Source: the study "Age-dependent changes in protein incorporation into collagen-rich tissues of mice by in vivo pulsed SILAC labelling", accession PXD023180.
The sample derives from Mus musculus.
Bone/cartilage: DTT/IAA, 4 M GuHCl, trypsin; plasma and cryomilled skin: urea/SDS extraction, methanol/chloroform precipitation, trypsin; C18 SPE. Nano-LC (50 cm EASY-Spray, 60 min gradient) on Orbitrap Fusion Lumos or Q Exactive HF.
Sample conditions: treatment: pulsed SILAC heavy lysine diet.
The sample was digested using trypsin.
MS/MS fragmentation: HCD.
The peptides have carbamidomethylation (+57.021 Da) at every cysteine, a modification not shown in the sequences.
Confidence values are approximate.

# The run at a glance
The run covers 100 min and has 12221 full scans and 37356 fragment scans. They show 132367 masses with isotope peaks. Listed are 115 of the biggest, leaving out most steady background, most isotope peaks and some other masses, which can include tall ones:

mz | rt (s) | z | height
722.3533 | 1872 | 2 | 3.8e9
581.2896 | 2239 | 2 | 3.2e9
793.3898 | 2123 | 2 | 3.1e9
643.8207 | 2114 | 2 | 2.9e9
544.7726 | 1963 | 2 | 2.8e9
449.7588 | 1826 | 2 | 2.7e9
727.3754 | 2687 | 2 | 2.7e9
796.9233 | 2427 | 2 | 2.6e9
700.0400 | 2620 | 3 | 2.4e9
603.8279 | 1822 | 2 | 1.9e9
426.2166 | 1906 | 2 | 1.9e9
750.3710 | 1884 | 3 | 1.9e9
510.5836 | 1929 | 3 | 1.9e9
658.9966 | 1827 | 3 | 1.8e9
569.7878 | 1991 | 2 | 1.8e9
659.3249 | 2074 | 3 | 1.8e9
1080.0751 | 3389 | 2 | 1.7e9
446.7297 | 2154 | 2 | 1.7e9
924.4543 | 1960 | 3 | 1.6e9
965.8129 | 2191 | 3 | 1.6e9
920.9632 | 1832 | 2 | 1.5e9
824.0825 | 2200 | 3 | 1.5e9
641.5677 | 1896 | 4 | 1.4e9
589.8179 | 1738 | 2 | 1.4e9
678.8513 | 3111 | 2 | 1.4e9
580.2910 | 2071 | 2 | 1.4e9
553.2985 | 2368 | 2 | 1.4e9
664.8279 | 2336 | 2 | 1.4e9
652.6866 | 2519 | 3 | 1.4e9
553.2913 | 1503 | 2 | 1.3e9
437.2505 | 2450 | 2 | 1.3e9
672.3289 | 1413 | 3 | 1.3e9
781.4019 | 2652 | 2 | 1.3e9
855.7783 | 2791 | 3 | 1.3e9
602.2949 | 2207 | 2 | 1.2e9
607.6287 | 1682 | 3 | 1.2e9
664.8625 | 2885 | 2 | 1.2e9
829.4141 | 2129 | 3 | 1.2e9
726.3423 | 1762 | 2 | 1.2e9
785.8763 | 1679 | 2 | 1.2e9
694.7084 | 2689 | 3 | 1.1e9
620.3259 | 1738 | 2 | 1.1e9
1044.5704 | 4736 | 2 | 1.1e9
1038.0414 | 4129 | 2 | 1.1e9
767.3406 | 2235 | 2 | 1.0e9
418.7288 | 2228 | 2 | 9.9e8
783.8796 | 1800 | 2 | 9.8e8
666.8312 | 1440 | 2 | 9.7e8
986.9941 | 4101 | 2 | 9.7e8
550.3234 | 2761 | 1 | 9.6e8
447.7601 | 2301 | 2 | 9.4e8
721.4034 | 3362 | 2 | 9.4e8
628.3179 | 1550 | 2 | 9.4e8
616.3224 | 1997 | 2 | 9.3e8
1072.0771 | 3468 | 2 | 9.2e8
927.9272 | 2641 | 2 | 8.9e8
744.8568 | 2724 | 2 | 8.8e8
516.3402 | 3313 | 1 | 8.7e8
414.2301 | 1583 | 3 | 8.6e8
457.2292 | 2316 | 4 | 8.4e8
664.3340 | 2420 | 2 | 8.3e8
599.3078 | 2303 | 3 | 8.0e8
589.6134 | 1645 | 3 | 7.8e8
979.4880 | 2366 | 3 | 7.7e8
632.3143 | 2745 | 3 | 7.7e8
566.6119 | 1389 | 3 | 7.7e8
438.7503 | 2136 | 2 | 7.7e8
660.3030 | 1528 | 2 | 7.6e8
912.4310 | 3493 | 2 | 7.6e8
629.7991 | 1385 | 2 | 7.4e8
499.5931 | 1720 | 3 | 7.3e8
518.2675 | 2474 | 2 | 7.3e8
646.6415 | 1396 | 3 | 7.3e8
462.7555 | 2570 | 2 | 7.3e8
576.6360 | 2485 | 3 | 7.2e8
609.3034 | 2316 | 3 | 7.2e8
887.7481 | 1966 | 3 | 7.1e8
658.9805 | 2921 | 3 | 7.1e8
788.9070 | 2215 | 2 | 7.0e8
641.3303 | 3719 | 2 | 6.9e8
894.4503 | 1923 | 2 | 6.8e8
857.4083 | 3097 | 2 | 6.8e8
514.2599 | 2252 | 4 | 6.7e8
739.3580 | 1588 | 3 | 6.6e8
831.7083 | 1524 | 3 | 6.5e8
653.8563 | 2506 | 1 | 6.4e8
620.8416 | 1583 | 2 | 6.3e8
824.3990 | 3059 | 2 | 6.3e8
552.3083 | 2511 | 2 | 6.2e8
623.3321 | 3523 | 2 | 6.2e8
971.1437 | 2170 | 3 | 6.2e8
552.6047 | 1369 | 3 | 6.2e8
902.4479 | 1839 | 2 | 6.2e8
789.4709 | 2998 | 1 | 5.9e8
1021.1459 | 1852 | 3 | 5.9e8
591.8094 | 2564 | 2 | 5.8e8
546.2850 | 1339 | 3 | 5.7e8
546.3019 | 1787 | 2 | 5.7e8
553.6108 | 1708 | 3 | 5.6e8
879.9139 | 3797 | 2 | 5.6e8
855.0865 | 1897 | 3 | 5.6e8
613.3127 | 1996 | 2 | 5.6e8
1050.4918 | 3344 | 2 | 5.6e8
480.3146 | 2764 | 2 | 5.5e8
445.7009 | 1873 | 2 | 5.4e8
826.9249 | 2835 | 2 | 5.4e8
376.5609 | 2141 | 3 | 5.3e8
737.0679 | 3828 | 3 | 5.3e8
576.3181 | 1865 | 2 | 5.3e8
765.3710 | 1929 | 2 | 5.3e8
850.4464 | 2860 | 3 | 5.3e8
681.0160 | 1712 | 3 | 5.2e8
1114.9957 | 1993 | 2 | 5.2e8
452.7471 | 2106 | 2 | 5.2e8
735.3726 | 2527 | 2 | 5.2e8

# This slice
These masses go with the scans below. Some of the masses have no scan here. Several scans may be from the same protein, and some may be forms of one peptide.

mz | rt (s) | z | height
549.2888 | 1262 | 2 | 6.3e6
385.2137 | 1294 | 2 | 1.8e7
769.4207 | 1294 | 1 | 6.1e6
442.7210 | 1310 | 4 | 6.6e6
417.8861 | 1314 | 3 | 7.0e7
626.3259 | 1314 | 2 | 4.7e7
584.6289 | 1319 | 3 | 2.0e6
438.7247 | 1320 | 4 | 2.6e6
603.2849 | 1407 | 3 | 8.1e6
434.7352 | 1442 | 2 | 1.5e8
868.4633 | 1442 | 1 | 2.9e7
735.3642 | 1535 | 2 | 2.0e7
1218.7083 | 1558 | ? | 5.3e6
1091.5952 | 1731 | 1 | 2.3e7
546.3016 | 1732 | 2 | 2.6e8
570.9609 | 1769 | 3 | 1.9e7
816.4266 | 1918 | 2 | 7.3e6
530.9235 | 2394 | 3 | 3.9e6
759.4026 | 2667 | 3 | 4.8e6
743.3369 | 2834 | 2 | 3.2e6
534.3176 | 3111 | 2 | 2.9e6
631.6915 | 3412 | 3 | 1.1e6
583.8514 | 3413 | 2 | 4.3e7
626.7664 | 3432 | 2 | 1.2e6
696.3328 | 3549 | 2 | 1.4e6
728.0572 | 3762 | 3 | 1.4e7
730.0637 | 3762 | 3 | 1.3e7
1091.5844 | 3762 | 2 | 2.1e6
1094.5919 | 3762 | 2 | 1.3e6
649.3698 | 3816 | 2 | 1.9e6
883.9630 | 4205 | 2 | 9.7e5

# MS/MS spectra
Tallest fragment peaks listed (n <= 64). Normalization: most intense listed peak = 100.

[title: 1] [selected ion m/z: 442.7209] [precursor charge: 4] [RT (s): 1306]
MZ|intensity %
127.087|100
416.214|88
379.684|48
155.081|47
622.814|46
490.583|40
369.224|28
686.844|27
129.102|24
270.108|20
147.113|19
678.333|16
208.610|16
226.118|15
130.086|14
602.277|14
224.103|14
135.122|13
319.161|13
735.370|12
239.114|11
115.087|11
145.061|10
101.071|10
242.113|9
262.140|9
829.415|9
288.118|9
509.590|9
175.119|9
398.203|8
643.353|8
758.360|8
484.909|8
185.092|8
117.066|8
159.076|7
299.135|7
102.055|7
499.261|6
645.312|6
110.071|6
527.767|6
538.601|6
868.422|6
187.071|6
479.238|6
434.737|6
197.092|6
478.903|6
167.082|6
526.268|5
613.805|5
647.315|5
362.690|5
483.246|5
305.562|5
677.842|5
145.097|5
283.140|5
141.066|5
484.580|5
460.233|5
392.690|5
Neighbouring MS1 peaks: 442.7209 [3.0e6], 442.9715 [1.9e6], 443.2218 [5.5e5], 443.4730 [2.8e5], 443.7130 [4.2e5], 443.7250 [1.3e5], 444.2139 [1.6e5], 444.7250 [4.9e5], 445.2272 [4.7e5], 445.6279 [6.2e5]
Peptide call: not identified

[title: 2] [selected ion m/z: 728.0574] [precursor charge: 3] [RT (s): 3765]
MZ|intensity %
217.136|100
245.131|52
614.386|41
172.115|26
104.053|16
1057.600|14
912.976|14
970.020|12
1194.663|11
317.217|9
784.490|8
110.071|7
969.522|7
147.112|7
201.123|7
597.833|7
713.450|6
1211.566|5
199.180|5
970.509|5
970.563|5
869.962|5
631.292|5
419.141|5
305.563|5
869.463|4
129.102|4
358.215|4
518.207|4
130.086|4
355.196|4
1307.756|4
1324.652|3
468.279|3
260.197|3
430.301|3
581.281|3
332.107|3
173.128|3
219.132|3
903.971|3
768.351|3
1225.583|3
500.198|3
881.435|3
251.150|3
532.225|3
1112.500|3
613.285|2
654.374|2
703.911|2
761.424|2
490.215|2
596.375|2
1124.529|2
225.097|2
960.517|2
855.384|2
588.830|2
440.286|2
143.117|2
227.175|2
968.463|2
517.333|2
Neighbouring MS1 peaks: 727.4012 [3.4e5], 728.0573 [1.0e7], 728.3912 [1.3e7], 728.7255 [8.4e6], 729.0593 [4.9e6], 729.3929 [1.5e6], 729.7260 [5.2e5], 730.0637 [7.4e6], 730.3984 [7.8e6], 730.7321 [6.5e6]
Peptide call: MLISSEDVLHSWAVPSLGLK
Estimated probability: 99%
Source protein: Cytochrome c oxidase subunit 2 (Mtco2, P00405)
Marked peaks: 147.112 = y1, 260.197 = y2, 317.217 = y3, 430.301 = y4, 517.333 = y5, 614.386 = y6, 713.450 = y7, 784.490 = y8, 970.563 = y9, 1057.600 = y10, 1194.663 = y11, 597.833 = y11²⁺, 654.374 = y12²⁺, 703.911 = y13²⁺, 761.424 = y14²⁺, 869.463 = y16²⁺, 912.976 = y17²⁺, 969.522 = y18²⁺, 245.131 = b2, 358.215 = b3, 129.102 = y1-H2O, 130.086 = y1-NH3, 596.375 = y6-H2O, 588.830 = y11-H2O²⁺, 903.971 = y17-H2O²⁺, 960.517 = y18-H2O²⁺, 217.136 = a2, 173.128 = int IS-CO, 199.180 = int LI-CO, 201.123 = int IS, 225.097 = int HS, 227.175 = int LI, 251.150 = int LH, 332.107 = int SED, 355.196 = int AVPS, 419.141 = int SSED, 468.279 = int PSLGL, 104.053 = imm M, 110.071 = imm H, 869.962 = y16²⁺ isotope, 970.020 = y18²⁺ isotope

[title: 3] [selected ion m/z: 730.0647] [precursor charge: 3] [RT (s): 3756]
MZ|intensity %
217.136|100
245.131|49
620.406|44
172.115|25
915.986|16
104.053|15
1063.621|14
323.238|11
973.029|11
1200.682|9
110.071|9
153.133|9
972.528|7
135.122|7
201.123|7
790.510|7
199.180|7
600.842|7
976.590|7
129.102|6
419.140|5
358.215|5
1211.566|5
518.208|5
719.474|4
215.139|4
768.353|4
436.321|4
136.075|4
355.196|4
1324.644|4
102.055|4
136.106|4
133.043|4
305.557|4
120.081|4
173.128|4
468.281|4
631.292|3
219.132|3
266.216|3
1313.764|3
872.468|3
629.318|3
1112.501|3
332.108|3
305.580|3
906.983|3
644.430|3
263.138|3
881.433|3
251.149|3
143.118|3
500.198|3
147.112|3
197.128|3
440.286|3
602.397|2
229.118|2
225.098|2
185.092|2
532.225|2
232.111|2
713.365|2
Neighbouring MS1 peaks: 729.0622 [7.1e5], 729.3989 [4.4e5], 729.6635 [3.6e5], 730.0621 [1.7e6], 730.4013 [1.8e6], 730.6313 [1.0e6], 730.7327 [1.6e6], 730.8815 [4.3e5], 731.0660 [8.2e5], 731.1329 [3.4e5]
Against scan 2, the neutral mass is about 6.02 Da heavier. Recurring here: that scan's b2 and b3. Shifted by that mass: that scan's y1 to 153.133, y2 to 266.216, y3 to 323.238, y4 to 436.321, y6 to 620.406.
Peptide call: MLISSEDVLHSWAVPSLGLK[Label:13C(6)]
Estimated probability: 99%
Source protein: Cytochrome c oxidase subunit 2 (Mtco2, P00405)
Marked peaks: 153.133 = y1, 266.216 = y2, 323.238 = y3, 436.321 = y4, 620.406 = y6, 719.474 = y7, 790.510 = y8, 976.590 = y9, 1063.621 = y10, 1200.682 = y11, 600.842 = y11²⁺, 1313.764 = y12, 872.468 = y16²⁺, 915.986 = y17²⁺, 972.528 = y18²⁺, 245.131 = b2, 358.215 = b3, 135.122 = y1-H2O, 136.106 = y1-NH3, 602.397 = y6-H2O, 906.983 = y17-H2O²⁺, 217.136 = a2, 173.128 = int IS-CO, 185.092 = int PS, 197.128 = int VP, 201.123 = int IS, 225.098 = int HS, 251.149 = int LH, 332.108 = int SED, 355.196 = int AVPS, 419.140 = int SSED, 468.281 = int PSLGL, 102.055 = imm E, 104.053 = imm M, 110.071 = imm H, 973.029 = y18²⁺ isotope

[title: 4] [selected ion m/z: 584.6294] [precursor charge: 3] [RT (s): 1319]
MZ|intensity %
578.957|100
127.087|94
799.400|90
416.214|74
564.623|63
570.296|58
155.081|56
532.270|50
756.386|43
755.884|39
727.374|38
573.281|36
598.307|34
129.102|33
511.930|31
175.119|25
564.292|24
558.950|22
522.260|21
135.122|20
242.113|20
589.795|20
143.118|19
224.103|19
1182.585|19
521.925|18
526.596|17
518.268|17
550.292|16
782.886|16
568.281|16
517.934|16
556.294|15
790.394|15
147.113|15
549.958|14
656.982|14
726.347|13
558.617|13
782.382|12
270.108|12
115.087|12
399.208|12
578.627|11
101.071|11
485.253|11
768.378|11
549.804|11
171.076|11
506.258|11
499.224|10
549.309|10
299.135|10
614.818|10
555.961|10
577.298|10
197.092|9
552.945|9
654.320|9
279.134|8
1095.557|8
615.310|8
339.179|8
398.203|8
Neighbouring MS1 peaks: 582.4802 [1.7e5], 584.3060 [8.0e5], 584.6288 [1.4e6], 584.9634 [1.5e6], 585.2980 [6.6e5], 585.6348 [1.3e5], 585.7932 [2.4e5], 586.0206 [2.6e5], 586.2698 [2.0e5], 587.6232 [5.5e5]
Peptide call: GPSGPQGIRGDKGEPGDK
Estimated probability: 90%
Source protein: Collagen alpha-2(I) chain (Col1a2, Q01149)
Marked peaks: 147.113 = y1, 416.214 = y4, 614.818 = y12²⁺, 727.374 = y14²⁺, 755.884 = y15²⁺, 799.400 = y16²⁺, 155.081 = b2, 242.113 = b3, 299.135 = b4, 129.102 = y1-H2O, 398.203 = y4-H2O, 577.298 = y11-H2O²⁺, 790.394 = y16-H2O²⁺, 224.103 = b3-H2O, 127.087 = a2, 578.627 = parent-H2O³⁺, 578.957 = parent-NH3³⁺, 270.108 = int PGD, 101.071 = imm Q, 756.386 = y15²⁺ isotope

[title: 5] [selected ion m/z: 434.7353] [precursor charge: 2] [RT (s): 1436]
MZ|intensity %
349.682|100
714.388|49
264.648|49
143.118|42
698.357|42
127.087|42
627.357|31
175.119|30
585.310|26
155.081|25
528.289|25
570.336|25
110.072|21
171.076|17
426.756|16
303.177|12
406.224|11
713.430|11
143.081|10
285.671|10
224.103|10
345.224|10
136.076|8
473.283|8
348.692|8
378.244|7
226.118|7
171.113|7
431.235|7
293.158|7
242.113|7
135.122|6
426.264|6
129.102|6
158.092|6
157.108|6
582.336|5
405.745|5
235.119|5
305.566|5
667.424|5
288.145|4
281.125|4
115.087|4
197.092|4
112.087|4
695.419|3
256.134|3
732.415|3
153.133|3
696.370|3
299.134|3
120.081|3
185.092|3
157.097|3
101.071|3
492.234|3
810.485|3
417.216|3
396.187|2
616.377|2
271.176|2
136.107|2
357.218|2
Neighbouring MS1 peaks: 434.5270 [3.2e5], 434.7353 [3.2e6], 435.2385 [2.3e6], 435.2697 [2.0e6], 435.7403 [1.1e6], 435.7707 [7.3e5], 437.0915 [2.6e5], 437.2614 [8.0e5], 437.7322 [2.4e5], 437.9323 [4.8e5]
Against scan 4, this peptide measures about 883.41 Da lighter. Shared peaks include scan 4's b2, b3 and b4. Shifted by that mass, divided by the ion's charge: that scan's y14²⁺ to 285.671 (y5²⁺ here).
Peptide call: GPSGPQGIR
Estimated probability: 99%
Source protein: Collagen alpha-2(I) chain (Col1a2, Q01149)
Marked peaks: 175.119 = y1, 345.224 = y3, 473.283 = y4, 570.336 = y5, 285.671 = y5²⁺, 627.357 = y6, 714.388 = y7, 406.224 = y8²⁺, 155.081 = b2, 242.113 = b3, 299.134 = b4, 396.187 = b5, 157.108 = y1-H2O, 158.092 = y1-NH3, 271.176 = y2-NH3, 348.692 = y7-H2O²⁺, 224.103 = b3-H2O, 281.125 = b4-H2O, 127.087 = a2, 101.071 = imm Q, 112.087 = imm R-NH3

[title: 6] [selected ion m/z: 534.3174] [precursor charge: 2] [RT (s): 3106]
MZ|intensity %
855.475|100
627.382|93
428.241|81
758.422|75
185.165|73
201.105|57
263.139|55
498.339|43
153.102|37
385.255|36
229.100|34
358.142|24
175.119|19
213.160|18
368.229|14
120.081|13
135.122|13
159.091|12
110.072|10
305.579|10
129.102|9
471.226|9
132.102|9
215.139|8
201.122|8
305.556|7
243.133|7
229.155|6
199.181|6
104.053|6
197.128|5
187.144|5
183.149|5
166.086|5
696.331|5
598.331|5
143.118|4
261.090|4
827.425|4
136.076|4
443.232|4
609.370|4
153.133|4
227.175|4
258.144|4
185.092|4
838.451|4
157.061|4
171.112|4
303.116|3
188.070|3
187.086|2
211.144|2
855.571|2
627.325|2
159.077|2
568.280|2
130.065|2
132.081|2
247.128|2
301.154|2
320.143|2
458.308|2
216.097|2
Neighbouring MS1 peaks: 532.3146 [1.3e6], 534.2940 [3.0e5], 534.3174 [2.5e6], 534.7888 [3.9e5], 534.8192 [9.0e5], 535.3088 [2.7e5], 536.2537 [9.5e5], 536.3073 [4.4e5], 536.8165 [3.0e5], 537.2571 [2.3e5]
Peptide call: VLPMELPIR
Estimated probability: 99%
Source protein: Cytochrome c oxidase subunit 2 (Mtco2, P00405)
Marked peaks: 175.119 = y1, 385.255 = y3, 498.339 = y4, 627.382 = y5, 758.422 = y6, 855.475 = y7, 428.241 = y7²⁺, 213.160 = b2, 368.229 = y3-NH3, 609.370 = y5-H2O, 838.451 = y7-NH3, 185.165 = a2, 183.149 = int LP-CO, 201.105 = int PM-CO, 211.144 = int LP, 215.139 = int EL-CO, 229.100 = int PM, 243.133 = int EL, 261.090 = int ME, 358.142 = int PME, 471.226 = int LPME, 568.280 = int PMELP, 104.053 = imm M

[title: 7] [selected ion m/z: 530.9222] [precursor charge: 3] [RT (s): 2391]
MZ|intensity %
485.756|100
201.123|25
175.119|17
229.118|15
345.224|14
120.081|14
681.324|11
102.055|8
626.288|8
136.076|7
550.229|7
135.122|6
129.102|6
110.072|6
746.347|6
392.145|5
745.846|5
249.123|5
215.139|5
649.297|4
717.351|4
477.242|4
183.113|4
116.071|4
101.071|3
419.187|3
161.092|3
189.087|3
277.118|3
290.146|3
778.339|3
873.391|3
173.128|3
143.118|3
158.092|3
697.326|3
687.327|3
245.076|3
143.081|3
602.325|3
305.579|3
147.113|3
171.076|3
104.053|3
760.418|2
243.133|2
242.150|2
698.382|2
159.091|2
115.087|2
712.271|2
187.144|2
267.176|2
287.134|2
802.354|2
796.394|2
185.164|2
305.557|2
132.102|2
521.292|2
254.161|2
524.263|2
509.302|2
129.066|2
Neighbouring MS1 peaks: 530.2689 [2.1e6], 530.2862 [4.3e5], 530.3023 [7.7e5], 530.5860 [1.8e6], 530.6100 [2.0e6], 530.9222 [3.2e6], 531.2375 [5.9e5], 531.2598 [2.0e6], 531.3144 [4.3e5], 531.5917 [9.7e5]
Peptide call: DEMHAQLQELENK[Label:13C(6)]
Estimated probability: 35%
Source protein: SUN domain-containing protein 2 (Sun2, Q8BJS4), if the peptide is right
Marked peaks: 267.176 = y2, 509.302 = y4, 245.076 = b2, 712.271 = b6, 135.122 = y1-H2O, 101.071 = imm Q, 102.055 = imm E, 104.053 = imm M, 110.072 = imm H

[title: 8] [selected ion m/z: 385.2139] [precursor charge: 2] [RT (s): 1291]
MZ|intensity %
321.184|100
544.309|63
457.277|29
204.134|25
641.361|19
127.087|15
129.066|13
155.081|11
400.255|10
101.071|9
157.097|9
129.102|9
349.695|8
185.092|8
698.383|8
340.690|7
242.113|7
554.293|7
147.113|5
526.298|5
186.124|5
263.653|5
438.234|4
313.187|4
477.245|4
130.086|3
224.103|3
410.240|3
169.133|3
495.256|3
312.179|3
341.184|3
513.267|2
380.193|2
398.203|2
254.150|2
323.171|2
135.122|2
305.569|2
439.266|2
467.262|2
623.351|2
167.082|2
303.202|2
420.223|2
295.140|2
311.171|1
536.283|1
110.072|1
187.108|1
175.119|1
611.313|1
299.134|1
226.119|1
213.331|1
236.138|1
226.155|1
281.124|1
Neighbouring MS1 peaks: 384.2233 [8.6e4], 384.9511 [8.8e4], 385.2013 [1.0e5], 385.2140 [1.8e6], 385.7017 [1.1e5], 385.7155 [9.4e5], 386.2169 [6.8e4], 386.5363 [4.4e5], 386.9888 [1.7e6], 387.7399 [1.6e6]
Peptide call: AGPSGPVGK
Estimated probability: 99%
Source protein: Collagen alpha-2(I) chain (Col1a2, Q01149)
Marked peaks: 147.113 = y1, 204.134 = y2, 303.202 = y3, 400.255 = y4, 457.277 = y5, 544.309 = y6, 641.361 = y7, 321.184 = y7²⁺, 698.383 = y8, 349.695 = y8²⁺, 129.066 = b2, 226.119 = b3, 129.102 = y1-H2O, 130.086 = y1-NH3, 186.124 = y2-H2O, 187.108 = y2-NH3, 526.298 = y6-H2O, 263.653 = y6-H2O²⁺, 623.351 = y7-H2O, 312.179 = y7-H2O²⁺, 340.690 = y8-H2O²⁺, 341.184 = y8-NH3²⁺, 295.140 = b4-H2O, 101.071 = a2, 127.087 = int GP-CO, 155.081 = int GP, 157.097 = int VG, 167.082 = int PS-H2O, 185.092 = int PS, 224.103 = int GPS-H2O, 242.113 = int GPS, 254.150 = int GPV, 299.134 = int GPSG, 311.171 = int GPVG, 438.234 = int PSGPV, 495.256 = int PSGPVG

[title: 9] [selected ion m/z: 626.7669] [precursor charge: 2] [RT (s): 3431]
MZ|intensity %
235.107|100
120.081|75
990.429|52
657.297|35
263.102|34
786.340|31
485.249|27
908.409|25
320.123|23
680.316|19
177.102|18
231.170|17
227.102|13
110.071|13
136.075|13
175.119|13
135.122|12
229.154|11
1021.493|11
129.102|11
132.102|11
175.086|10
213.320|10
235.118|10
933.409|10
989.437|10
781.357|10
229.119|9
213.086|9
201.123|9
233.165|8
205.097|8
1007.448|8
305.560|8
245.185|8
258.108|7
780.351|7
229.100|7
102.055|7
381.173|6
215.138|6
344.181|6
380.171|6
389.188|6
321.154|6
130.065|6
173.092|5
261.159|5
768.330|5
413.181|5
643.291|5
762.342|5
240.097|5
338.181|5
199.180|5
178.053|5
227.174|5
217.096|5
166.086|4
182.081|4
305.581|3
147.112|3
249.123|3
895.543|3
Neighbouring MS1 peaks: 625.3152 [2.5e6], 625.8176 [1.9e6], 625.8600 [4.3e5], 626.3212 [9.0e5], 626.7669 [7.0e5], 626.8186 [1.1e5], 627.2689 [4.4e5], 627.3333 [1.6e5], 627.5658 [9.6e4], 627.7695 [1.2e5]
Peptide call: DFGFEGDFYR
Estimated probability: 99%
Source protein: Collagen alpha-2(I) chain (Col1a2, Q01149)
Marked peaks: 175.119 = y1, 338.181 = y2, 485.249 = y3, 657.297 = y5, 786.340 = y6, 933.409 = y7, 990.429 = y8, 263.102 = b2, 320.123 = b3, 321.154 = y2-NH3, 768.330 = y6-H2O, 235.107 = a2, 177.102 = int FG-CO, 205.097 = int FG, 102.055 = imm E, 120.081 = imm F, 136.075 = imm Y

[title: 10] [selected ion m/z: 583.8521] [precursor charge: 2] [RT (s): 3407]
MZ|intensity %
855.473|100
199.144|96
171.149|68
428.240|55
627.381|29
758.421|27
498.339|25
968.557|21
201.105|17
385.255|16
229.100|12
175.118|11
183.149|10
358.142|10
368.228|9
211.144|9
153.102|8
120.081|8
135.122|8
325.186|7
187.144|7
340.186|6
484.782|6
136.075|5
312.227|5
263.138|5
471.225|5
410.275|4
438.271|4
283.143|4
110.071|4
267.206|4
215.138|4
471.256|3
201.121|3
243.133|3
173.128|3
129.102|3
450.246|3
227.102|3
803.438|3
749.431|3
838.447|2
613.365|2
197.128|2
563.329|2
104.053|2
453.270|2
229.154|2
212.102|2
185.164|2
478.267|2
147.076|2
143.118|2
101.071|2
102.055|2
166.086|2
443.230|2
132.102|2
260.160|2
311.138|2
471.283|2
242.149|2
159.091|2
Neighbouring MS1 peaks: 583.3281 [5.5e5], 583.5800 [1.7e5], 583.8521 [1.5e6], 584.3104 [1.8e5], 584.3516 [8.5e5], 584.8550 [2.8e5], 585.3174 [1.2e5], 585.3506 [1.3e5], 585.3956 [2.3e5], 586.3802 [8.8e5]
Compared with scan 6, this peptide measures about 99.07 Da heavier. Shared peaks include scan 6's y1, y3, y4, y5, y6, y7 and y7²⁺. Shifted by that mass: that scan's b2 to 312.227 (b3 here).
Peptide call: VVLPMELPIR
Estimated probability: 99%
Source protein: Cytochrome c oxidase subunit 2 (Mtco2, P00405)
Marked peaks: 175.118 = y1, 385.255 = y3, 498.339 = y4, 627.381 = y5, 758.421 = y6, 855.473 = y7, 428.240 = y7²⁺, 968.557 = y8, 484.782 = y8²⁺, 199.144 = b2, 312.227 = b3, 368.228 = y3-NH3, 838.447 = y7-NH3, 171.149 = a2, 183.149 = int LP-CO, 201.105 = int PM-CO, 211.144 = int LP, 215.138 = int EL-CO, 229.100 = int PM, 243.133 = int EL, 340.186 = int ELP, 358.142 = int PME, 453.270 = int ELPI, 471.225 = int LPME, 102.055 = imm E, 104.053 = imm M

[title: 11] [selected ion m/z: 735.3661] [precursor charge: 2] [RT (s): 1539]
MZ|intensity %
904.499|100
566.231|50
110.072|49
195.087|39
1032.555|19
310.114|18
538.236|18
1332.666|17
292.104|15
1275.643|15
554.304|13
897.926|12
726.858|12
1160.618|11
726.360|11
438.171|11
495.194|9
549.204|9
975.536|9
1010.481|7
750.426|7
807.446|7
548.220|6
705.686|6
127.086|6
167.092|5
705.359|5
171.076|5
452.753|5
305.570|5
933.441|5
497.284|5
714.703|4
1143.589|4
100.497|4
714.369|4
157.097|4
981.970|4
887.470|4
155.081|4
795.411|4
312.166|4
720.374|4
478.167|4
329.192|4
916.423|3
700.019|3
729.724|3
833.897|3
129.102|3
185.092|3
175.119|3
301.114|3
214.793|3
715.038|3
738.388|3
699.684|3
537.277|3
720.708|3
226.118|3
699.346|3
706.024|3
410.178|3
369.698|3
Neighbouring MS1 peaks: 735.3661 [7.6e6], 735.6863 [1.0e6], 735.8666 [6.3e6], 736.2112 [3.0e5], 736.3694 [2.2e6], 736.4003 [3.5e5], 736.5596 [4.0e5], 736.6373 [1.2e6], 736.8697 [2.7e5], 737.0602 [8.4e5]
Peptide call: HGDQGAPGPVGPAGPR
Estimated probability: 99%
Source protein: Collagen alpha-2(I) chain (Col1a2, Q01149)
Marked peaks: 175.119 = y1, 329.192 = y3, 497.284 = y5, 554.304 = y6, 750.426 = y8, 807.446 = y9, 904.499 = y10, 452.753 = y10²⁺, 975.536 = y11, 1032.555 = y12, 1160.618 = y13, 1275.643 = y14, 1332.666 = y15, 195.087 = b2, 310.114 = b3, 438.171 = b4, 495.194 = b5, 566.231 = b6, 916.423 = b10, 312.166 = y3-NH3, 537.277 = y6-NH3, 887.470 = y10-NH3, 1143.589 = y13-NH3, 292.104 = b3-H2O, 478.167 = b5-NH3, 548.220 = b6-H2O, 549.204 = b6-NH3, 167.092 = a2, 410.178 = a4, 538.236 = a6, 726.360 = parent-H2O²⁺, 726.858 = parent-NH3²⁺, 127.086 = int PG-CO, 129.102 = int VG-CO, 155.081 = int PG, 157.097 = int VG, 226.118 = int GAP, 301.114 = int GDQ, 110.072 = imm H

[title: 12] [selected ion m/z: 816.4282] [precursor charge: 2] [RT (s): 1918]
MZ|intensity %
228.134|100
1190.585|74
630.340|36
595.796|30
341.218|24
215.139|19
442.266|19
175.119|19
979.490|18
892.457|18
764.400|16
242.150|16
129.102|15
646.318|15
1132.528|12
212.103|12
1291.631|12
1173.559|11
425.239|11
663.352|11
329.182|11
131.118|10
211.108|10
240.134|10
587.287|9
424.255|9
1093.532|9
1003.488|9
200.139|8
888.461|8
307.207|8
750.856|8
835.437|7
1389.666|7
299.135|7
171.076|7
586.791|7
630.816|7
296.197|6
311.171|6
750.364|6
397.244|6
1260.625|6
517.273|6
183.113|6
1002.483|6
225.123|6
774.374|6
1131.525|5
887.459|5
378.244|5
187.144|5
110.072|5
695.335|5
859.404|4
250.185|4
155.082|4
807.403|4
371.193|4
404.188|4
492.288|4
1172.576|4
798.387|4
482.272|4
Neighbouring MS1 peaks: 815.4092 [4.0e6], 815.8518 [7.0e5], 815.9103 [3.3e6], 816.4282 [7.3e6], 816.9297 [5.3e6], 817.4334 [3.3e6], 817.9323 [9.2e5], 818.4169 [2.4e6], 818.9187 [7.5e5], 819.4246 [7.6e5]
Peptide call: LNITPNSGATGNNAGPK[Label:13C(6)]
Estimated probability: 99%
Source protein: Protein NDRG1 (Ndrg1, Q62433)
Marked peaks: 250.185 = y2, 307.207 = y3, 378.244 = y4, 492.288 = y5, 663.352 = y7, 764.400 = y8, 835.437 = y9, 892.457 = y10, 979.490 = y11, 1093.532 = y12, 1190.585 = y13, 595.796 = y13²⁺, 1291.631 = y14, 646.318 = y14²⁺, 228.134 = b2, 341.218 = b3, 442.266 = b4, 1172.576 = y13-H2O, 1173.559 = y13-NH3, 586.791 = y13-H2O²⁺, 587.287 = y13-NH3²⁺, 211.108 = b2-NH3, 424.255 = b4-H2O, 425.239 = b4-NH3, 200.139 = a2, 155.082 = int GP, 187.144 = int IT-CO, 212.103 = int PN, 215.139 = int IT, 299.135 = int PNS, 311.171 = int NIT-H2O, 329.182 = int NIT

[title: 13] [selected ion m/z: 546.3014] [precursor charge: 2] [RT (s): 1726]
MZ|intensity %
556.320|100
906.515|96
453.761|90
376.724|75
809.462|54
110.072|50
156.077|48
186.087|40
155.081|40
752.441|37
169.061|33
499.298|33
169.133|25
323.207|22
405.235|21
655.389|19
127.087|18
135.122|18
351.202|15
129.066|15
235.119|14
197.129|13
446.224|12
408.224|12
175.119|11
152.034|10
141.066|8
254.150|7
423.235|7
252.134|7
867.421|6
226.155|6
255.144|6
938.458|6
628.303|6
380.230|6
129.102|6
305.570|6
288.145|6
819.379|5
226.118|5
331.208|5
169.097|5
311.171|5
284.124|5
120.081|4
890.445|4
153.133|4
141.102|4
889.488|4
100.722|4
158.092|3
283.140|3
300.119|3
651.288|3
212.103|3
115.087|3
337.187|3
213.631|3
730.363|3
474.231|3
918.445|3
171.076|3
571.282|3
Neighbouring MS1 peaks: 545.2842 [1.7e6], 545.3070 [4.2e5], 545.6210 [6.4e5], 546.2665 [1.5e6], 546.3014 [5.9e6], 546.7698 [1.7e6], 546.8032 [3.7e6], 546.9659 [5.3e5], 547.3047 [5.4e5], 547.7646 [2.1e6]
Peptide call: GQPGPVGPAGVR
Estimated probability: 99%
Source protein: Collagen alpha-2(I) chain (Col1a2, Q01149)
Marked peaks: 175.119 = y1, 331.208 = y3, 499.298 = y5, 556.320 = y6, 655.389 = y7, 752.441 = y8, 376.724 = y8²⁺, 809.462 = y9, 405.235 = y9²⁺, 906.515 = y10, 453.761 = y10²⁺, 186.087 = b2, 283.140 = b3, 889.488 = y10-NH3, 169.061 = b2-NH3, 158.092 = a2, 255.144 = a3, 127.087 = int PG-CO, 129.066 = int AG, 141.102 = int PA-CO, 155.081 = int PG, 169.097 = int PA, 169.133 = int PV-CO, 197.129 = int PV, 226.118 = int QP, 252.134 = int PGP, 254.150 = int GPV, 311.171 = int GPVG, 351.202 = int PGPV, 408.224 = int PGPVG

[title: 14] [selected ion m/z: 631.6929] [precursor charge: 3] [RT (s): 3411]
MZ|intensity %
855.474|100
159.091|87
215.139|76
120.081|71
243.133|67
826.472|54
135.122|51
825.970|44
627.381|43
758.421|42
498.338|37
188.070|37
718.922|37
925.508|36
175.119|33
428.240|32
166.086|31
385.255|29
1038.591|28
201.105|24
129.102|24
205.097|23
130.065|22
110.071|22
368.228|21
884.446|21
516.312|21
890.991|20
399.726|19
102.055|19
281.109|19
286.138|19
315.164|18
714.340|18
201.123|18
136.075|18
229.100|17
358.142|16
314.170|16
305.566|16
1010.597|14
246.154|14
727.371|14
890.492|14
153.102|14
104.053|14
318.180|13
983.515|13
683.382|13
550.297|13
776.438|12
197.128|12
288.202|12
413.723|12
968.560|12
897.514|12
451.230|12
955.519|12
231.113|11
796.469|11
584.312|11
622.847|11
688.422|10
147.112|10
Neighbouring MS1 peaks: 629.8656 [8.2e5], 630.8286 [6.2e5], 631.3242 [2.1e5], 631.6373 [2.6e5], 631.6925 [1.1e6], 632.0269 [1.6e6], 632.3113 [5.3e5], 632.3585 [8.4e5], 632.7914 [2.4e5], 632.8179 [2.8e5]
Compared with scan 10, the neutral mass is about 726.37 Da heavier. The peaks in common include scan 10's y1, y3, y4, y5, y6, y7, y7²⁺ and y8. Shifted by that mass: scan 10's b2 to 925.508 (b8 here), b3 to 1038.591 (b9 here).
Peptide call: LEVDNRVVLPMELPIR
Estimated probability: 99%
Source protein: Cytochrome c oxidase subunit 2 (Mtco2, P00405)
Marked peaks: 175.119 = y1, 288.202 = y2, 385.255 = y3, 498.338 = y4, 627.381 = y5, 758.421 = y6, 855.474 = y7, 428.240 = y7²⁺, 968.560 = y8, 718.922 = y12²⁺, 776.438 = y13²⁺, 825.970 = y14²⁺, 890.492 = y15²⁺, 243.133 = b2, 727.371 = b6, 413.723 = b7²⁺, 925.508 = b8, 1038.591 = b9, 368.228 = y3-NH3, 215.139 = a2, 897.514 = a8, 1010.597 = a9, 201.105 = int PM-CO, 229.100 = int PM, 358.142 = int PME, 102.055 = imm E, 104.053 = imm M, 826.472 = y14²⁺ isotope, 890.991 = y15²⁺ isotope

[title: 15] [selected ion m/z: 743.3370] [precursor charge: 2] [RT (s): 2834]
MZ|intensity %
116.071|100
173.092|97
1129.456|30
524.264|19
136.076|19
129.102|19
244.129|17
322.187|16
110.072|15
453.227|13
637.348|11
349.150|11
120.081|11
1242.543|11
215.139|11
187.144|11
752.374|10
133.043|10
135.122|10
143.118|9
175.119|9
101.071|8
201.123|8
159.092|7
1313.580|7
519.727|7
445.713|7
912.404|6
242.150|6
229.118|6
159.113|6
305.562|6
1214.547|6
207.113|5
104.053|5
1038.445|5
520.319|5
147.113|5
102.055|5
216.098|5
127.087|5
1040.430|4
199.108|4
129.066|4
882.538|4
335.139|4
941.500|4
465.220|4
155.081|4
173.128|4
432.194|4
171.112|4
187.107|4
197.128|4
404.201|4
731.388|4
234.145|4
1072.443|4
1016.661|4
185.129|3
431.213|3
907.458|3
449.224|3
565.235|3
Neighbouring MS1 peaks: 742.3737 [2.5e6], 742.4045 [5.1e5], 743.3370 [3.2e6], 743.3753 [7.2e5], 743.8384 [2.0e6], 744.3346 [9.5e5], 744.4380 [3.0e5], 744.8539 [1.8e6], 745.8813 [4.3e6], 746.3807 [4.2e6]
Peptide call: AIHMALDCCGIAGP
Estimated probability: 99%
Source protein: CD9 antigen (Cd9, P40240)
Marked peaks: 116.071 = y1, 173.092 = y2, 244.129 = y3, 185.129 = b2, 322.187 = b3, 453.227 = b4, 524.264 = b5, 637.348 = b6, 752.374 = b7, 912.404 = b8, 1072.443 = b9, 1129.456 = b10, 565.235 = b10²⁺, 1242.543 = b11, 1313.580 = b12, 155.081 = y2-H2O, 1214.547 = a11, 101.071 = int AG-CO, 129.066 = int AG, 143.118 = int GI-CO, 171.112 = int GI, 201.123 = int LD-CO, 229.118 = int LD, 242.150 = int GIA, 104.053 = imm M, 110.072 = imm H, 133.043 = imm C(cam)

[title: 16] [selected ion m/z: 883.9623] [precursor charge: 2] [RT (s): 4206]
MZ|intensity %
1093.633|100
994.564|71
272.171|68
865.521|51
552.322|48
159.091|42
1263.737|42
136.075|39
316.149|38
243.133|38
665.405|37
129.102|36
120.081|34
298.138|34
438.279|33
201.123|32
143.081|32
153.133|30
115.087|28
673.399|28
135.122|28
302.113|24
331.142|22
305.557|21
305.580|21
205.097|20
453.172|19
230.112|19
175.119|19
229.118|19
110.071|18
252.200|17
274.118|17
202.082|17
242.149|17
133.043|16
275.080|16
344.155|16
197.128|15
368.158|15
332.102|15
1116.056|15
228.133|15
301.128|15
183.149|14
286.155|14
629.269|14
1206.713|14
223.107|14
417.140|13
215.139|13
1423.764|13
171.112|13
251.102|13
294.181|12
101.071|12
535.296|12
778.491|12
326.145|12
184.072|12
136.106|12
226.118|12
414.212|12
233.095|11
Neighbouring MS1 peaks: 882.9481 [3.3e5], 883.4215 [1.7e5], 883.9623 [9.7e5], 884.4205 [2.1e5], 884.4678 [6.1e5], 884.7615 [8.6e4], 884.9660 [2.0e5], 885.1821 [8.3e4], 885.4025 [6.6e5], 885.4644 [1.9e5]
Peptide call: AASNCGIVESILNWVK[Label:13C(6)]
Estimated probability: 99%
Source protein: DNA topoisomerase 2-beta (Top2b, Q64511)
Marked peaks: 153.133 = y1, 252.200 = y2, 438.279 = y3, 552.322 = y4, 665.405 = y5, 778.491 = y6, 865.521 = y7, 994.564 = y8, 1093.633 = y9, 1206.713 = y10, 1263.737 = y11, 1423.764 = y12, 143.081 = b2, 230.112 = b3, 344.155 = b4, 135.122 = y1-H2O, 136.106 = y1-NH3, 535.296 = y4-NH3, 326.145 = b4-H2O, 115.087 = a2, 171.112 = int GI, 184.072 = int SN-H2O, 201.123 = int SI, 202.082 = int SN, 228.133 = int LN, 229.118 = int VE, 275.080 = int NC, 286.155 = int WV, 298.138 = int VES-H2O, 301.128 = int NW, 316.149 = int VES, 331.142 = int CGI, 332.102 = int NCG, 414.212 = int LNW, 133.043 = imm C(cam), 159.091 = imm W

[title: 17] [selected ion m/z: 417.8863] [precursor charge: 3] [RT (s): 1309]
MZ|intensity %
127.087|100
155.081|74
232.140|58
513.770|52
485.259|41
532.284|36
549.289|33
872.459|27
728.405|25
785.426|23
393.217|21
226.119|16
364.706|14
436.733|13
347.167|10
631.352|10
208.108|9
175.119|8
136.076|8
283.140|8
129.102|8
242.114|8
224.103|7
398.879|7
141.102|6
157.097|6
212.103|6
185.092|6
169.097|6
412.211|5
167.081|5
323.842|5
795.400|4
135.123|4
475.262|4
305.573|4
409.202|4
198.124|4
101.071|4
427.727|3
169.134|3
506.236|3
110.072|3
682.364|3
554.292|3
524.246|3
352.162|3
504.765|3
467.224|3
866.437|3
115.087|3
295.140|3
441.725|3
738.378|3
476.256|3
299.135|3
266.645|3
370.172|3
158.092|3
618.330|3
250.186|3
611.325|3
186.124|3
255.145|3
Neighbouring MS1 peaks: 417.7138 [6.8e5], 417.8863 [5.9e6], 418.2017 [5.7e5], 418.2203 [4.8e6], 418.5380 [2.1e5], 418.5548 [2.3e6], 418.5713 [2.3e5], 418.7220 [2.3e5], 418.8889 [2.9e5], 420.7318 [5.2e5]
Peptide call: GPAGPSGPVGKDGR
Estimated probability: 99%
Source protein: Collagen alpha-2(I) chain (Col1a2, Q01149)
Marked peaks: 175.119 = y1, 232.140 = y2, 347.167 = y3, 475.262 = y4, 532.284 = y5, 266.645 = y5²⁺, 631.352 = y6, 728.405 = y7, 364.706 = y7²⁺, 785.426 = y8, 393.217 = y8²⁺, 872.459 = y9, 436.733 = y9²⁺, 485.259 = y10²⁺, 513.770 = y11²⁺, 549.289 = y12²⁺, 398.879 = y13³⁺, 155.081 = b2, 226.119 = b3, 283.140 = b4, 467.224 = b6, 524.246 = b7, 158.092 = y1-NH3, 427.727 = y9-H2O²⁺, 476.256 = y10-H2O²⁺, 504.765 = y11-H2O²⁺, 208.108 = b3-H2O, 506.236 = b7-H2O, 127.087 = a2, 198.124 = a3, 255.145 = a4, 412.211 = parent-NH3³⁺, 129.102 = int VG-CO, 141.102 = int PA-CO, 157.097 = int VG, 167.081 = int PS-H2O, 169.097 = int PA, 185.092 = int PS, 186.124 = int GK, 224.103 = int GPS-H2O, 242.114 = int GPS, 299.135 = int GPSG, 554.292 = int PVGKDG

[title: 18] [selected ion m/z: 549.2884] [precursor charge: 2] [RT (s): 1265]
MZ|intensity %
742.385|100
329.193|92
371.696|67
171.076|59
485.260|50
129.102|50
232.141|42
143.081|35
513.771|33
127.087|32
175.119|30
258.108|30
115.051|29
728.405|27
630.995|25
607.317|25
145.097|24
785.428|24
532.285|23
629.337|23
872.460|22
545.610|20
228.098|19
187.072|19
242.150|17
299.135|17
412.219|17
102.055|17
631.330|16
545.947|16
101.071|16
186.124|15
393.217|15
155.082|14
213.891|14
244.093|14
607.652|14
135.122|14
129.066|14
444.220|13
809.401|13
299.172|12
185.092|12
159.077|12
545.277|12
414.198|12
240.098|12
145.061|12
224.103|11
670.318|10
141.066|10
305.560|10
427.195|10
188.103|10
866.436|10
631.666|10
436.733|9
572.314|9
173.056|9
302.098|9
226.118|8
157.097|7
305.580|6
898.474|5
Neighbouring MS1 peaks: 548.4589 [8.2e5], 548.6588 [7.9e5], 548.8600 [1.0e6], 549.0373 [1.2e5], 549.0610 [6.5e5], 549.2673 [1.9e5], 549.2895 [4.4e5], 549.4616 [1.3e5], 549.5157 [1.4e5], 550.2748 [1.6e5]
Against scan 17, this peptide measures about 154.07 Da lighter. The peaks in common include that scan's y5, y7, y8, y8²⁺, y9, y9²⁺, y10²⁺ and y11²⁺. Moved by the same mass: that scan's b4 to 129.066 (b2 here).
Peptide call: AGPSGPVGKDGR
Estimated probability: 99%
Source protein: Collagen alpha-2(I) chain (Col1a2, Q01149)
Marked peaks: 175.119 = y1, 232.141 = y2, 532.285 = y5, 728.405 = y7, 785.428 = y8, 393.217 = y8²⁺, 872.460 = y9, 436.733 = y9²⁺, 485.260 = y10²⁺, 513.771 = y11²⁺, 129.066 = b2, 226.118 = b3, 866.436 = b10, 101.071 = a2, 299.135 = int GPSG

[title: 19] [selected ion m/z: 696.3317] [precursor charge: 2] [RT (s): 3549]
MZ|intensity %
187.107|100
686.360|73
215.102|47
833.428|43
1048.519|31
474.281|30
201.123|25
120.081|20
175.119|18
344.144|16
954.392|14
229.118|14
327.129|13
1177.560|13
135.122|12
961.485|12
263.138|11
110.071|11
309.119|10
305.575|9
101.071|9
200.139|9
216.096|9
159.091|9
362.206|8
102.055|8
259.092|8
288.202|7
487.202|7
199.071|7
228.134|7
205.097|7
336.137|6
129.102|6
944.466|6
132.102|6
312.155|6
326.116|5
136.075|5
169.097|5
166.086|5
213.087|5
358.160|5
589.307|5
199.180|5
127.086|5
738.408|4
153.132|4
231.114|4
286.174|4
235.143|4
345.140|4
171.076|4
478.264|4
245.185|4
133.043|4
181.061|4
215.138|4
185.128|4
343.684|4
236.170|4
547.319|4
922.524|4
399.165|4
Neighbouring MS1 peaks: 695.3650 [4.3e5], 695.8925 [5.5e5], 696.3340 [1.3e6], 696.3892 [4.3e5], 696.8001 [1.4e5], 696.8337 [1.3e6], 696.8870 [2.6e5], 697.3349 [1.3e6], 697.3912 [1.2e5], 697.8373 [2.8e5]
Peptide call: DVESQFPDWIR
Estimated probability: 99%
Source protein: SUN domain-containing protein 2 (Sun2, Q8BJS4)
Marked peaks: 175.119 = y1, 288.202 = y2, 474.281 = y3, 589.307 = y4, 686.360 = y5, 343.684 = y5²⁺, 833.428 = y6, 961.485 = y7, 1048.519 = y8, 1177.560 = y9, 215.102 = b2, 344.144 = b3, 944.466 = y7-NH3, 187.107 = a2, 201.123 = int VE-CO, 213.087 = int PD, 216.096 = int SQ, 229.118 = int VE, 327.129 = int ESQ-H2O, 345.140 = int ESQ, 399.165 = int PDW, 101.071 = imm Q, 102.055 = imm E, 120.081 = imm F, 159.091 = imm W

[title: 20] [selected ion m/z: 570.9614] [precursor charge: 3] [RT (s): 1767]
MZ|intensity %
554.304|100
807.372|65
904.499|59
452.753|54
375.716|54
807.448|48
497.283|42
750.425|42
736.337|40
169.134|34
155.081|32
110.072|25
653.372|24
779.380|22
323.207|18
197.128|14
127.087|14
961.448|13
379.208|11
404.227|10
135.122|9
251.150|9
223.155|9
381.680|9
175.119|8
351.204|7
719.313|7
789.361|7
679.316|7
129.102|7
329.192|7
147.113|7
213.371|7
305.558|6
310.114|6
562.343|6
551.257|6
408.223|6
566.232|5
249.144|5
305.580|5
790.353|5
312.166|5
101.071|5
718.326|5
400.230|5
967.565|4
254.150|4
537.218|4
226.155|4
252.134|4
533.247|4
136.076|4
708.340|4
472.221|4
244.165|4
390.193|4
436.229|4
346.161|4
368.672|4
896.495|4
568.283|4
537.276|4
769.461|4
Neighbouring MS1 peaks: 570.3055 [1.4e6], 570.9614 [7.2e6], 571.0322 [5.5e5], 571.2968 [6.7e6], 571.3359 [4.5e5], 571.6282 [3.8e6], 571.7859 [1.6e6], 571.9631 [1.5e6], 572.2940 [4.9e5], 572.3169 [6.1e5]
Relative to scan 11, the neutral mass is about 241.14 Da heavier. Recurring here: scan 11's y1, y3, y5, y6, y8, y9, y10 and y10²⁺. Moved by the same mass: that scan's b2 to 436.229 (b5 here), b3 to 551.257 (b6 here), b4 to 679.316 (b7 here), b5 to 736.337 (b8 here), b6 to 807.372 (b9 here).
Peptide call: AGLHGDQGAPGPVGPAGPR
Estimated probability: 99%
Source protein: Collagen alpha-2(I) chain (Col1a2, Q01149)
Marked peaks: 175.119 = y1, 329.192 = y3, 400.230 = y4, 497.283 = y5, 249.144 = y5²⁺, 554.304 = y6, 653.372 = y7, 750.425 = y8, 375.716 = y8²⁺, 807.448 = y9, 404.227 = y9²⁺, 904.499 = y10, 452.753 = y10²⁺, 379.208 = b4, 436.229 = b5, 551.257 = b6, 679.316 = b7, 736.337 = b8, 368.672 = b8²⁺, 807.372 = b9, 961.448 = b11, 312.166 = y3-NH3, 537.276 = y6-NH3, 533.247 = b6-H2O, 718.326 = b8-H2O, 719.313 = b8-NH3, 789.361 = b9-H2O, 790.353 = b9-NH3, 472.221 = b11-H2O²⁺, 101.071 = a2, 708.340 = a8, 779.380 = a9, 127.087 = int PG-CO, 155.081 = int PG, 169.134 = int PV-CO, 197.128 = int PV, 223.155 = int LH-CO, 251.150 = int LH, 252.134 = int PGP, 254.150 = int GPV, 310.114 = int HGD, 351.204 = int PGPV, 408.223 = int PGPVG, 110.072 = imm H

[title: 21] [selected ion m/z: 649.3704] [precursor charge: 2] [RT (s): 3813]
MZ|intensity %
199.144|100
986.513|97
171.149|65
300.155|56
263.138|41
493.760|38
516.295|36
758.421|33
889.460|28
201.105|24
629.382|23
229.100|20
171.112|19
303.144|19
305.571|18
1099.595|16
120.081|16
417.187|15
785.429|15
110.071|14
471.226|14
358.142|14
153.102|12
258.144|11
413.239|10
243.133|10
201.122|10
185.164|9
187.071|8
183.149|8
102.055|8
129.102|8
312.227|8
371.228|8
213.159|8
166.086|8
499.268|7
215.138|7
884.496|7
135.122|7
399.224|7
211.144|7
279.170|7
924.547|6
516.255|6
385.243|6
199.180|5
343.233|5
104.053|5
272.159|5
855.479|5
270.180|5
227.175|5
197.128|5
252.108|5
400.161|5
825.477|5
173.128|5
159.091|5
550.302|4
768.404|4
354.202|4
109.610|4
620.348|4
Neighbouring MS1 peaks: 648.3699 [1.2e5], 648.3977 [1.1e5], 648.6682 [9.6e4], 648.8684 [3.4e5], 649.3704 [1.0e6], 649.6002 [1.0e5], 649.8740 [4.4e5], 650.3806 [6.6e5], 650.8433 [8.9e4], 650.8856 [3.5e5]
Relative to scan 10, this peptide measures about 131.04 Da heavier. Recurring here: scan 10's b2 and b3. Shifted by that mass: that scan's y3 to 516.295 (y4 here), y4 to 629.382 (y5 here), y5 to 758.421 (y6 here), y6 to 889.460 (y7 here), y7 to 986.513 (y8 here).
Peptide call: VVLPMELPIRM
Estimated probability: 99%
Source protein: Cytochrome c oxidase subunit 2 (Mtco2, P00405)
Marked peaks: 516.295 = y4, 629.382 = y5, 758.421 = y6, 889.460 = y7, 986.513 = y8, 493.760 = y8²⁺, 1099.595 = y9, 550.302 = y9²⁺, 199.144 = b2, 312.227 = b3, 499.268 = y4-NH3, 171.149 = a2, 183.149 = int LP-CO, 185.164 = int VL-CO, 201.105 = int PM-CO, 211.144 = int LP, 213.159 = int VL, 215.138 = int EL-CO, 229.100 = int PM, 243.133 = int EL, 358.142 = int PME, 471.226 = int LPME, 102.055 = imm E, 104.053 = imm M

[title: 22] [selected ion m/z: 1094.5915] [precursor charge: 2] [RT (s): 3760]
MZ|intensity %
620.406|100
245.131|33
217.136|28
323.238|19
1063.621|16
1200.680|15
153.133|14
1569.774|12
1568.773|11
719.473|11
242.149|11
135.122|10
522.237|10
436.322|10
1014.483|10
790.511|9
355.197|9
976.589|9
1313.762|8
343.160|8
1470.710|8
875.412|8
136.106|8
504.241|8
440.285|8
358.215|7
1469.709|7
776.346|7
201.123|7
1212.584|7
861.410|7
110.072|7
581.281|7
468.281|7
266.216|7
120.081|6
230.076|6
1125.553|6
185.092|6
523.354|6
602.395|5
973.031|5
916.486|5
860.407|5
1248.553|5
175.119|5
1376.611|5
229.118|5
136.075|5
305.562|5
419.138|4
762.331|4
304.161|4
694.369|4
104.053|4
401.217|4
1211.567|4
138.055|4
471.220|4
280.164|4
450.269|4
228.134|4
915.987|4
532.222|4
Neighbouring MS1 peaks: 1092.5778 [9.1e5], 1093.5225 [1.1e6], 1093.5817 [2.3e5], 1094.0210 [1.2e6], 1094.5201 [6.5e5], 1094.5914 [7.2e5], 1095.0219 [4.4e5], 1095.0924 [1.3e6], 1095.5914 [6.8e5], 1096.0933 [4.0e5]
Same neutral mass as scan 3, in a different charge state and at about the same time. Shared peaks include scan 3's y6, y7, y8, y9, y10, y11, y12 and y17²⁺.
Peptide call: MLISSEDVLHSWAVPSLGLK[Label:13C(6)]
Estimated probability: 99%
Source protein: Cytochrome c oxidase subunit 2 (Mtco2, P00405)
Marked peaks: 153.133 = y1, 266.216 = y2, 323.238 = y3, 436.322 = y4, 523.354 = y5, 620.406 = y6, 719.473 = y7, 790.511 = y8, 976.589 = y9, 1063.621 = y10, 1200.680 = y11, 1313.762 = y12, 915.987 = y17²⁺, 245.131 = b2, 358.215 = b3, 776.346 = b7, 875.412 = b8, 1125.553 = b10, 1212.584 = b11, 1469.709 = b13, 1568.773 = b14, 135.122 = y1-H2O, 136.106 = y1-NH3, 602.395 = y6-H2O, 217.136 = a2, 185.092 = int PS, 201.123 = int IS, 355.197 = int AVPS, 419.138 = int SSED, 468.281 = int PSLGL, 104.053 = imm M, 110.072 = imm H, 916.486 = y17²⁺ isotope, 1470.710 = b13 isotope, 1569.774 = b14 isotope

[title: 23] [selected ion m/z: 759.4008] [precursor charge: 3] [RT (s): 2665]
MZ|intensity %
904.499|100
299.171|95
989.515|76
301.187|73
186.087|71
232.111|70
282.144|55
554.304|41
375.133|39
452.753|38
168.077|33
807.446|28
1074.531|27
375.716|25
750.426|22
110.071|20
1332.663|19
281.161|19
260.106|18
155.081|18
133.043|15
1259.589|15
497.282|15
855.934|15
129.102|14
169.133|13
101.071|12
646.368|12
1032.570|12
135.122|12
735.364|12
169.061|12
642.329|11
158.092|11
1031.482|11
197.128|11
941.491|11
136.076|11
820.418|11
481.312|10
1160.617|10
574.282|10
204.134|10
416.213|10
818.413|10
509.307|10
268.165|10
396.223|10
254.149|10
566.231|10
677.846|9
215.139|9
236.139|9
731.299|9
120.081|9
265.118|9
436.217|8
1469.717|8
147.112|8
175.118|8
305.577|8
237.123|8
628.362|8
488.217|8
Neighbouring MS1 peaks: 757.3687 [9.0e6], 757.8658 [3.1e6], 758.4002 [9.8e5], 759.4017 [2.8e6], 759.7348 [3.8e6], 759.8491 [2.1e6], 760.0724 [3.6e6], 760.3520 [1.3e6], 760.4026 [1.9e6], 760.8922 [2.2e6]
Relative to scan 20, the neutral mass is about 565.32 Da heavier. Recurring here: scan 20's y1, y5, y6, y8, y8²⁺, y9, y10 and y10²⁺.
Peptide call: QGLPGLAGLHGDQGAPGPVGPAGPR
Estimated probability: 99%
Source protein: Collagen alpha-2(I) chain (Col1a2, Q01149)
Marked peaks: 175.118 = y1, 497.282 = y5, 554.304 = y6, 750.426 = y8, 375.716 = y8²⁺, 807.446 = y9, 904.499 = y10, 452.753 = y10²⁺, 1160.617 = y13, 1332.663 = y15, 1469.717 = y16, 735.364 = y16²⁺, 820.418 = y18²⁺, 855.934 = y19²⁺, 989.515 = y22²⁺, 186.087 = b2, 299.171 = b3, 396.223 = b4, 168.077 = b2-H2O, 169.061 = b2-NH3, 281.161 = b3-H2O, 282.144 = b3-NH3, 436.217 = b5-NH3, 642.329 = b14-H2O²⁺, 677.846 = b15-H2O²⁺, 101.071 = a1, 158.092 = a2, 155.081 = int PG, 169.133 = int PV-CO, 197.128 = int PV, 254.149 = int GPV, 268.165 = int GLP, 509.307 = int PGLAGL, 110.071 = imm H

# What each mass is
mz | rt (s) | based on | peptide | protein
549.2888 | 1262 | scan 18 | AGPSGPVGKDGR | Col1a2
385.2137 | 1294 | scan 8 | AGPSGPVGK | Col1a2
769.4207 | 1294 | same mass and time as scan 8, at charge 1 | AGPSGPVGK | Col1a2
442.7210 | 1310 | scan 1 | not assigned | -
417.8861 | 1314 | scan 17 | GPAGPSGPVGKDGR | Col1a2
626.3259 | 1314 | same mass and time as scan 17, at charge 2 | GPAGPSGPVGKDGR | Col1a2
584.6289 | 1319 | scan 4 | GPSGPQGIRGDKGEPGDK | Col1a2
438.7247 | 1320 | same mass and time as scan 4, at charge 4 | GPSGPQGIRGDKGEPGDK | Col1a2
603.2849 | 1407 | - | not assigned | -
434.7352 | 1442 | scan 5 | GPSGPQGIR | Col1a2
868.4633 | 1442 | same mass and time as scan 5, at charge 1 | GPSGPQGIR | Col1a2
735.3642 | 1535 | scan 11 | HGDQGAPGPVGPAGPR | Col1a2
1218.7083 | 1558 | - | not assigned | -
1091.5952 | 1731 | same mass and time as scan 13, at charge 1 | GQPGPVGPAGVR | Col1a2
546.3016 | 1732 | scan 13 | GQPGPVGPAGVR | Col1a2
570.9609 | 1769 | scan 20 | AGLHGDQGAPGPVGPAGPR | Col1a2
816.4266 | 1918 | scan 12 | LNITPNSGATGNNAGPK[Label:13C(6)] | Ndrg1
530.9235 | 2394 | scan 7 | DEMHAQLQELENK[Label:13C(6)] (only a guess) | Sun2, if the peptide is right
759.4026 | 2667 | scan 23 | QGLPGLAGLHGDQGAPGPVGPAGPR | Col1a2
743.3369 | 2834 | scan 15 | AIHMALDCCGIAGP | Cd9
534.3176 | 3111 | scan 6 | VLPMELPIR | Mtco2
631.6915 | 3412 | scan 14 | LEVDNRVVLPMELPIR | Mtco2
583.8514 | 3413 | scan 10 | VVLPMELPIR | Mtco2
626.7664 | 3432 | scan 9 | DFGFEGDFYR | Col1a2
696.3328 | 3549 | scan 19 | DVESQFPDWIR | Sun2
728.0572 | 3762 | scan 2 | MLISSEDVLHSWAVPSLGLK | Mtco2
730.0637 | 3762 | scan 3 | MLISSEDVLHSWAVPSLGLK[Label:13C(6)] | Mtco2
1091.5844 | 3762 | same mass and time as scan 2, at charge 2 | MLISSEDVLHSWAVPSLGLK | Mtco2
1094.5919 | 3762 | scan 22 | MLISSEDVLHSWAVPSLGLK[Label:13C(6)] | Mtco2
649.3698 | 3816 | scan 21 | VVLPMELPIRM | Mtco2
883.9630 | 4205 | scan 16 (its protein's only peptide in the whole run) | AASNCGIVESILNWVK[Label:13C(6)] | Top2b (rests on one peptide)

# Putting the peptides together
- Scans 2, 3, 6, 10, 14, 21 and 22: 5 peptides of Cytochrome c oxidase subunit 2 (Mtco2, P00405). These scans cover residues 136-171 of its 227 residues.
- Scans 4, 5, 8, 9, 11, 13, 17, 18, 20 and 23: 10 peptides of Collagen alpha-2(I) chain (Col1a2, Q01149). These scans cover residues 1003-1020, 1035-1073, 1075-1086 and 1115-1124 of its 1372 residues.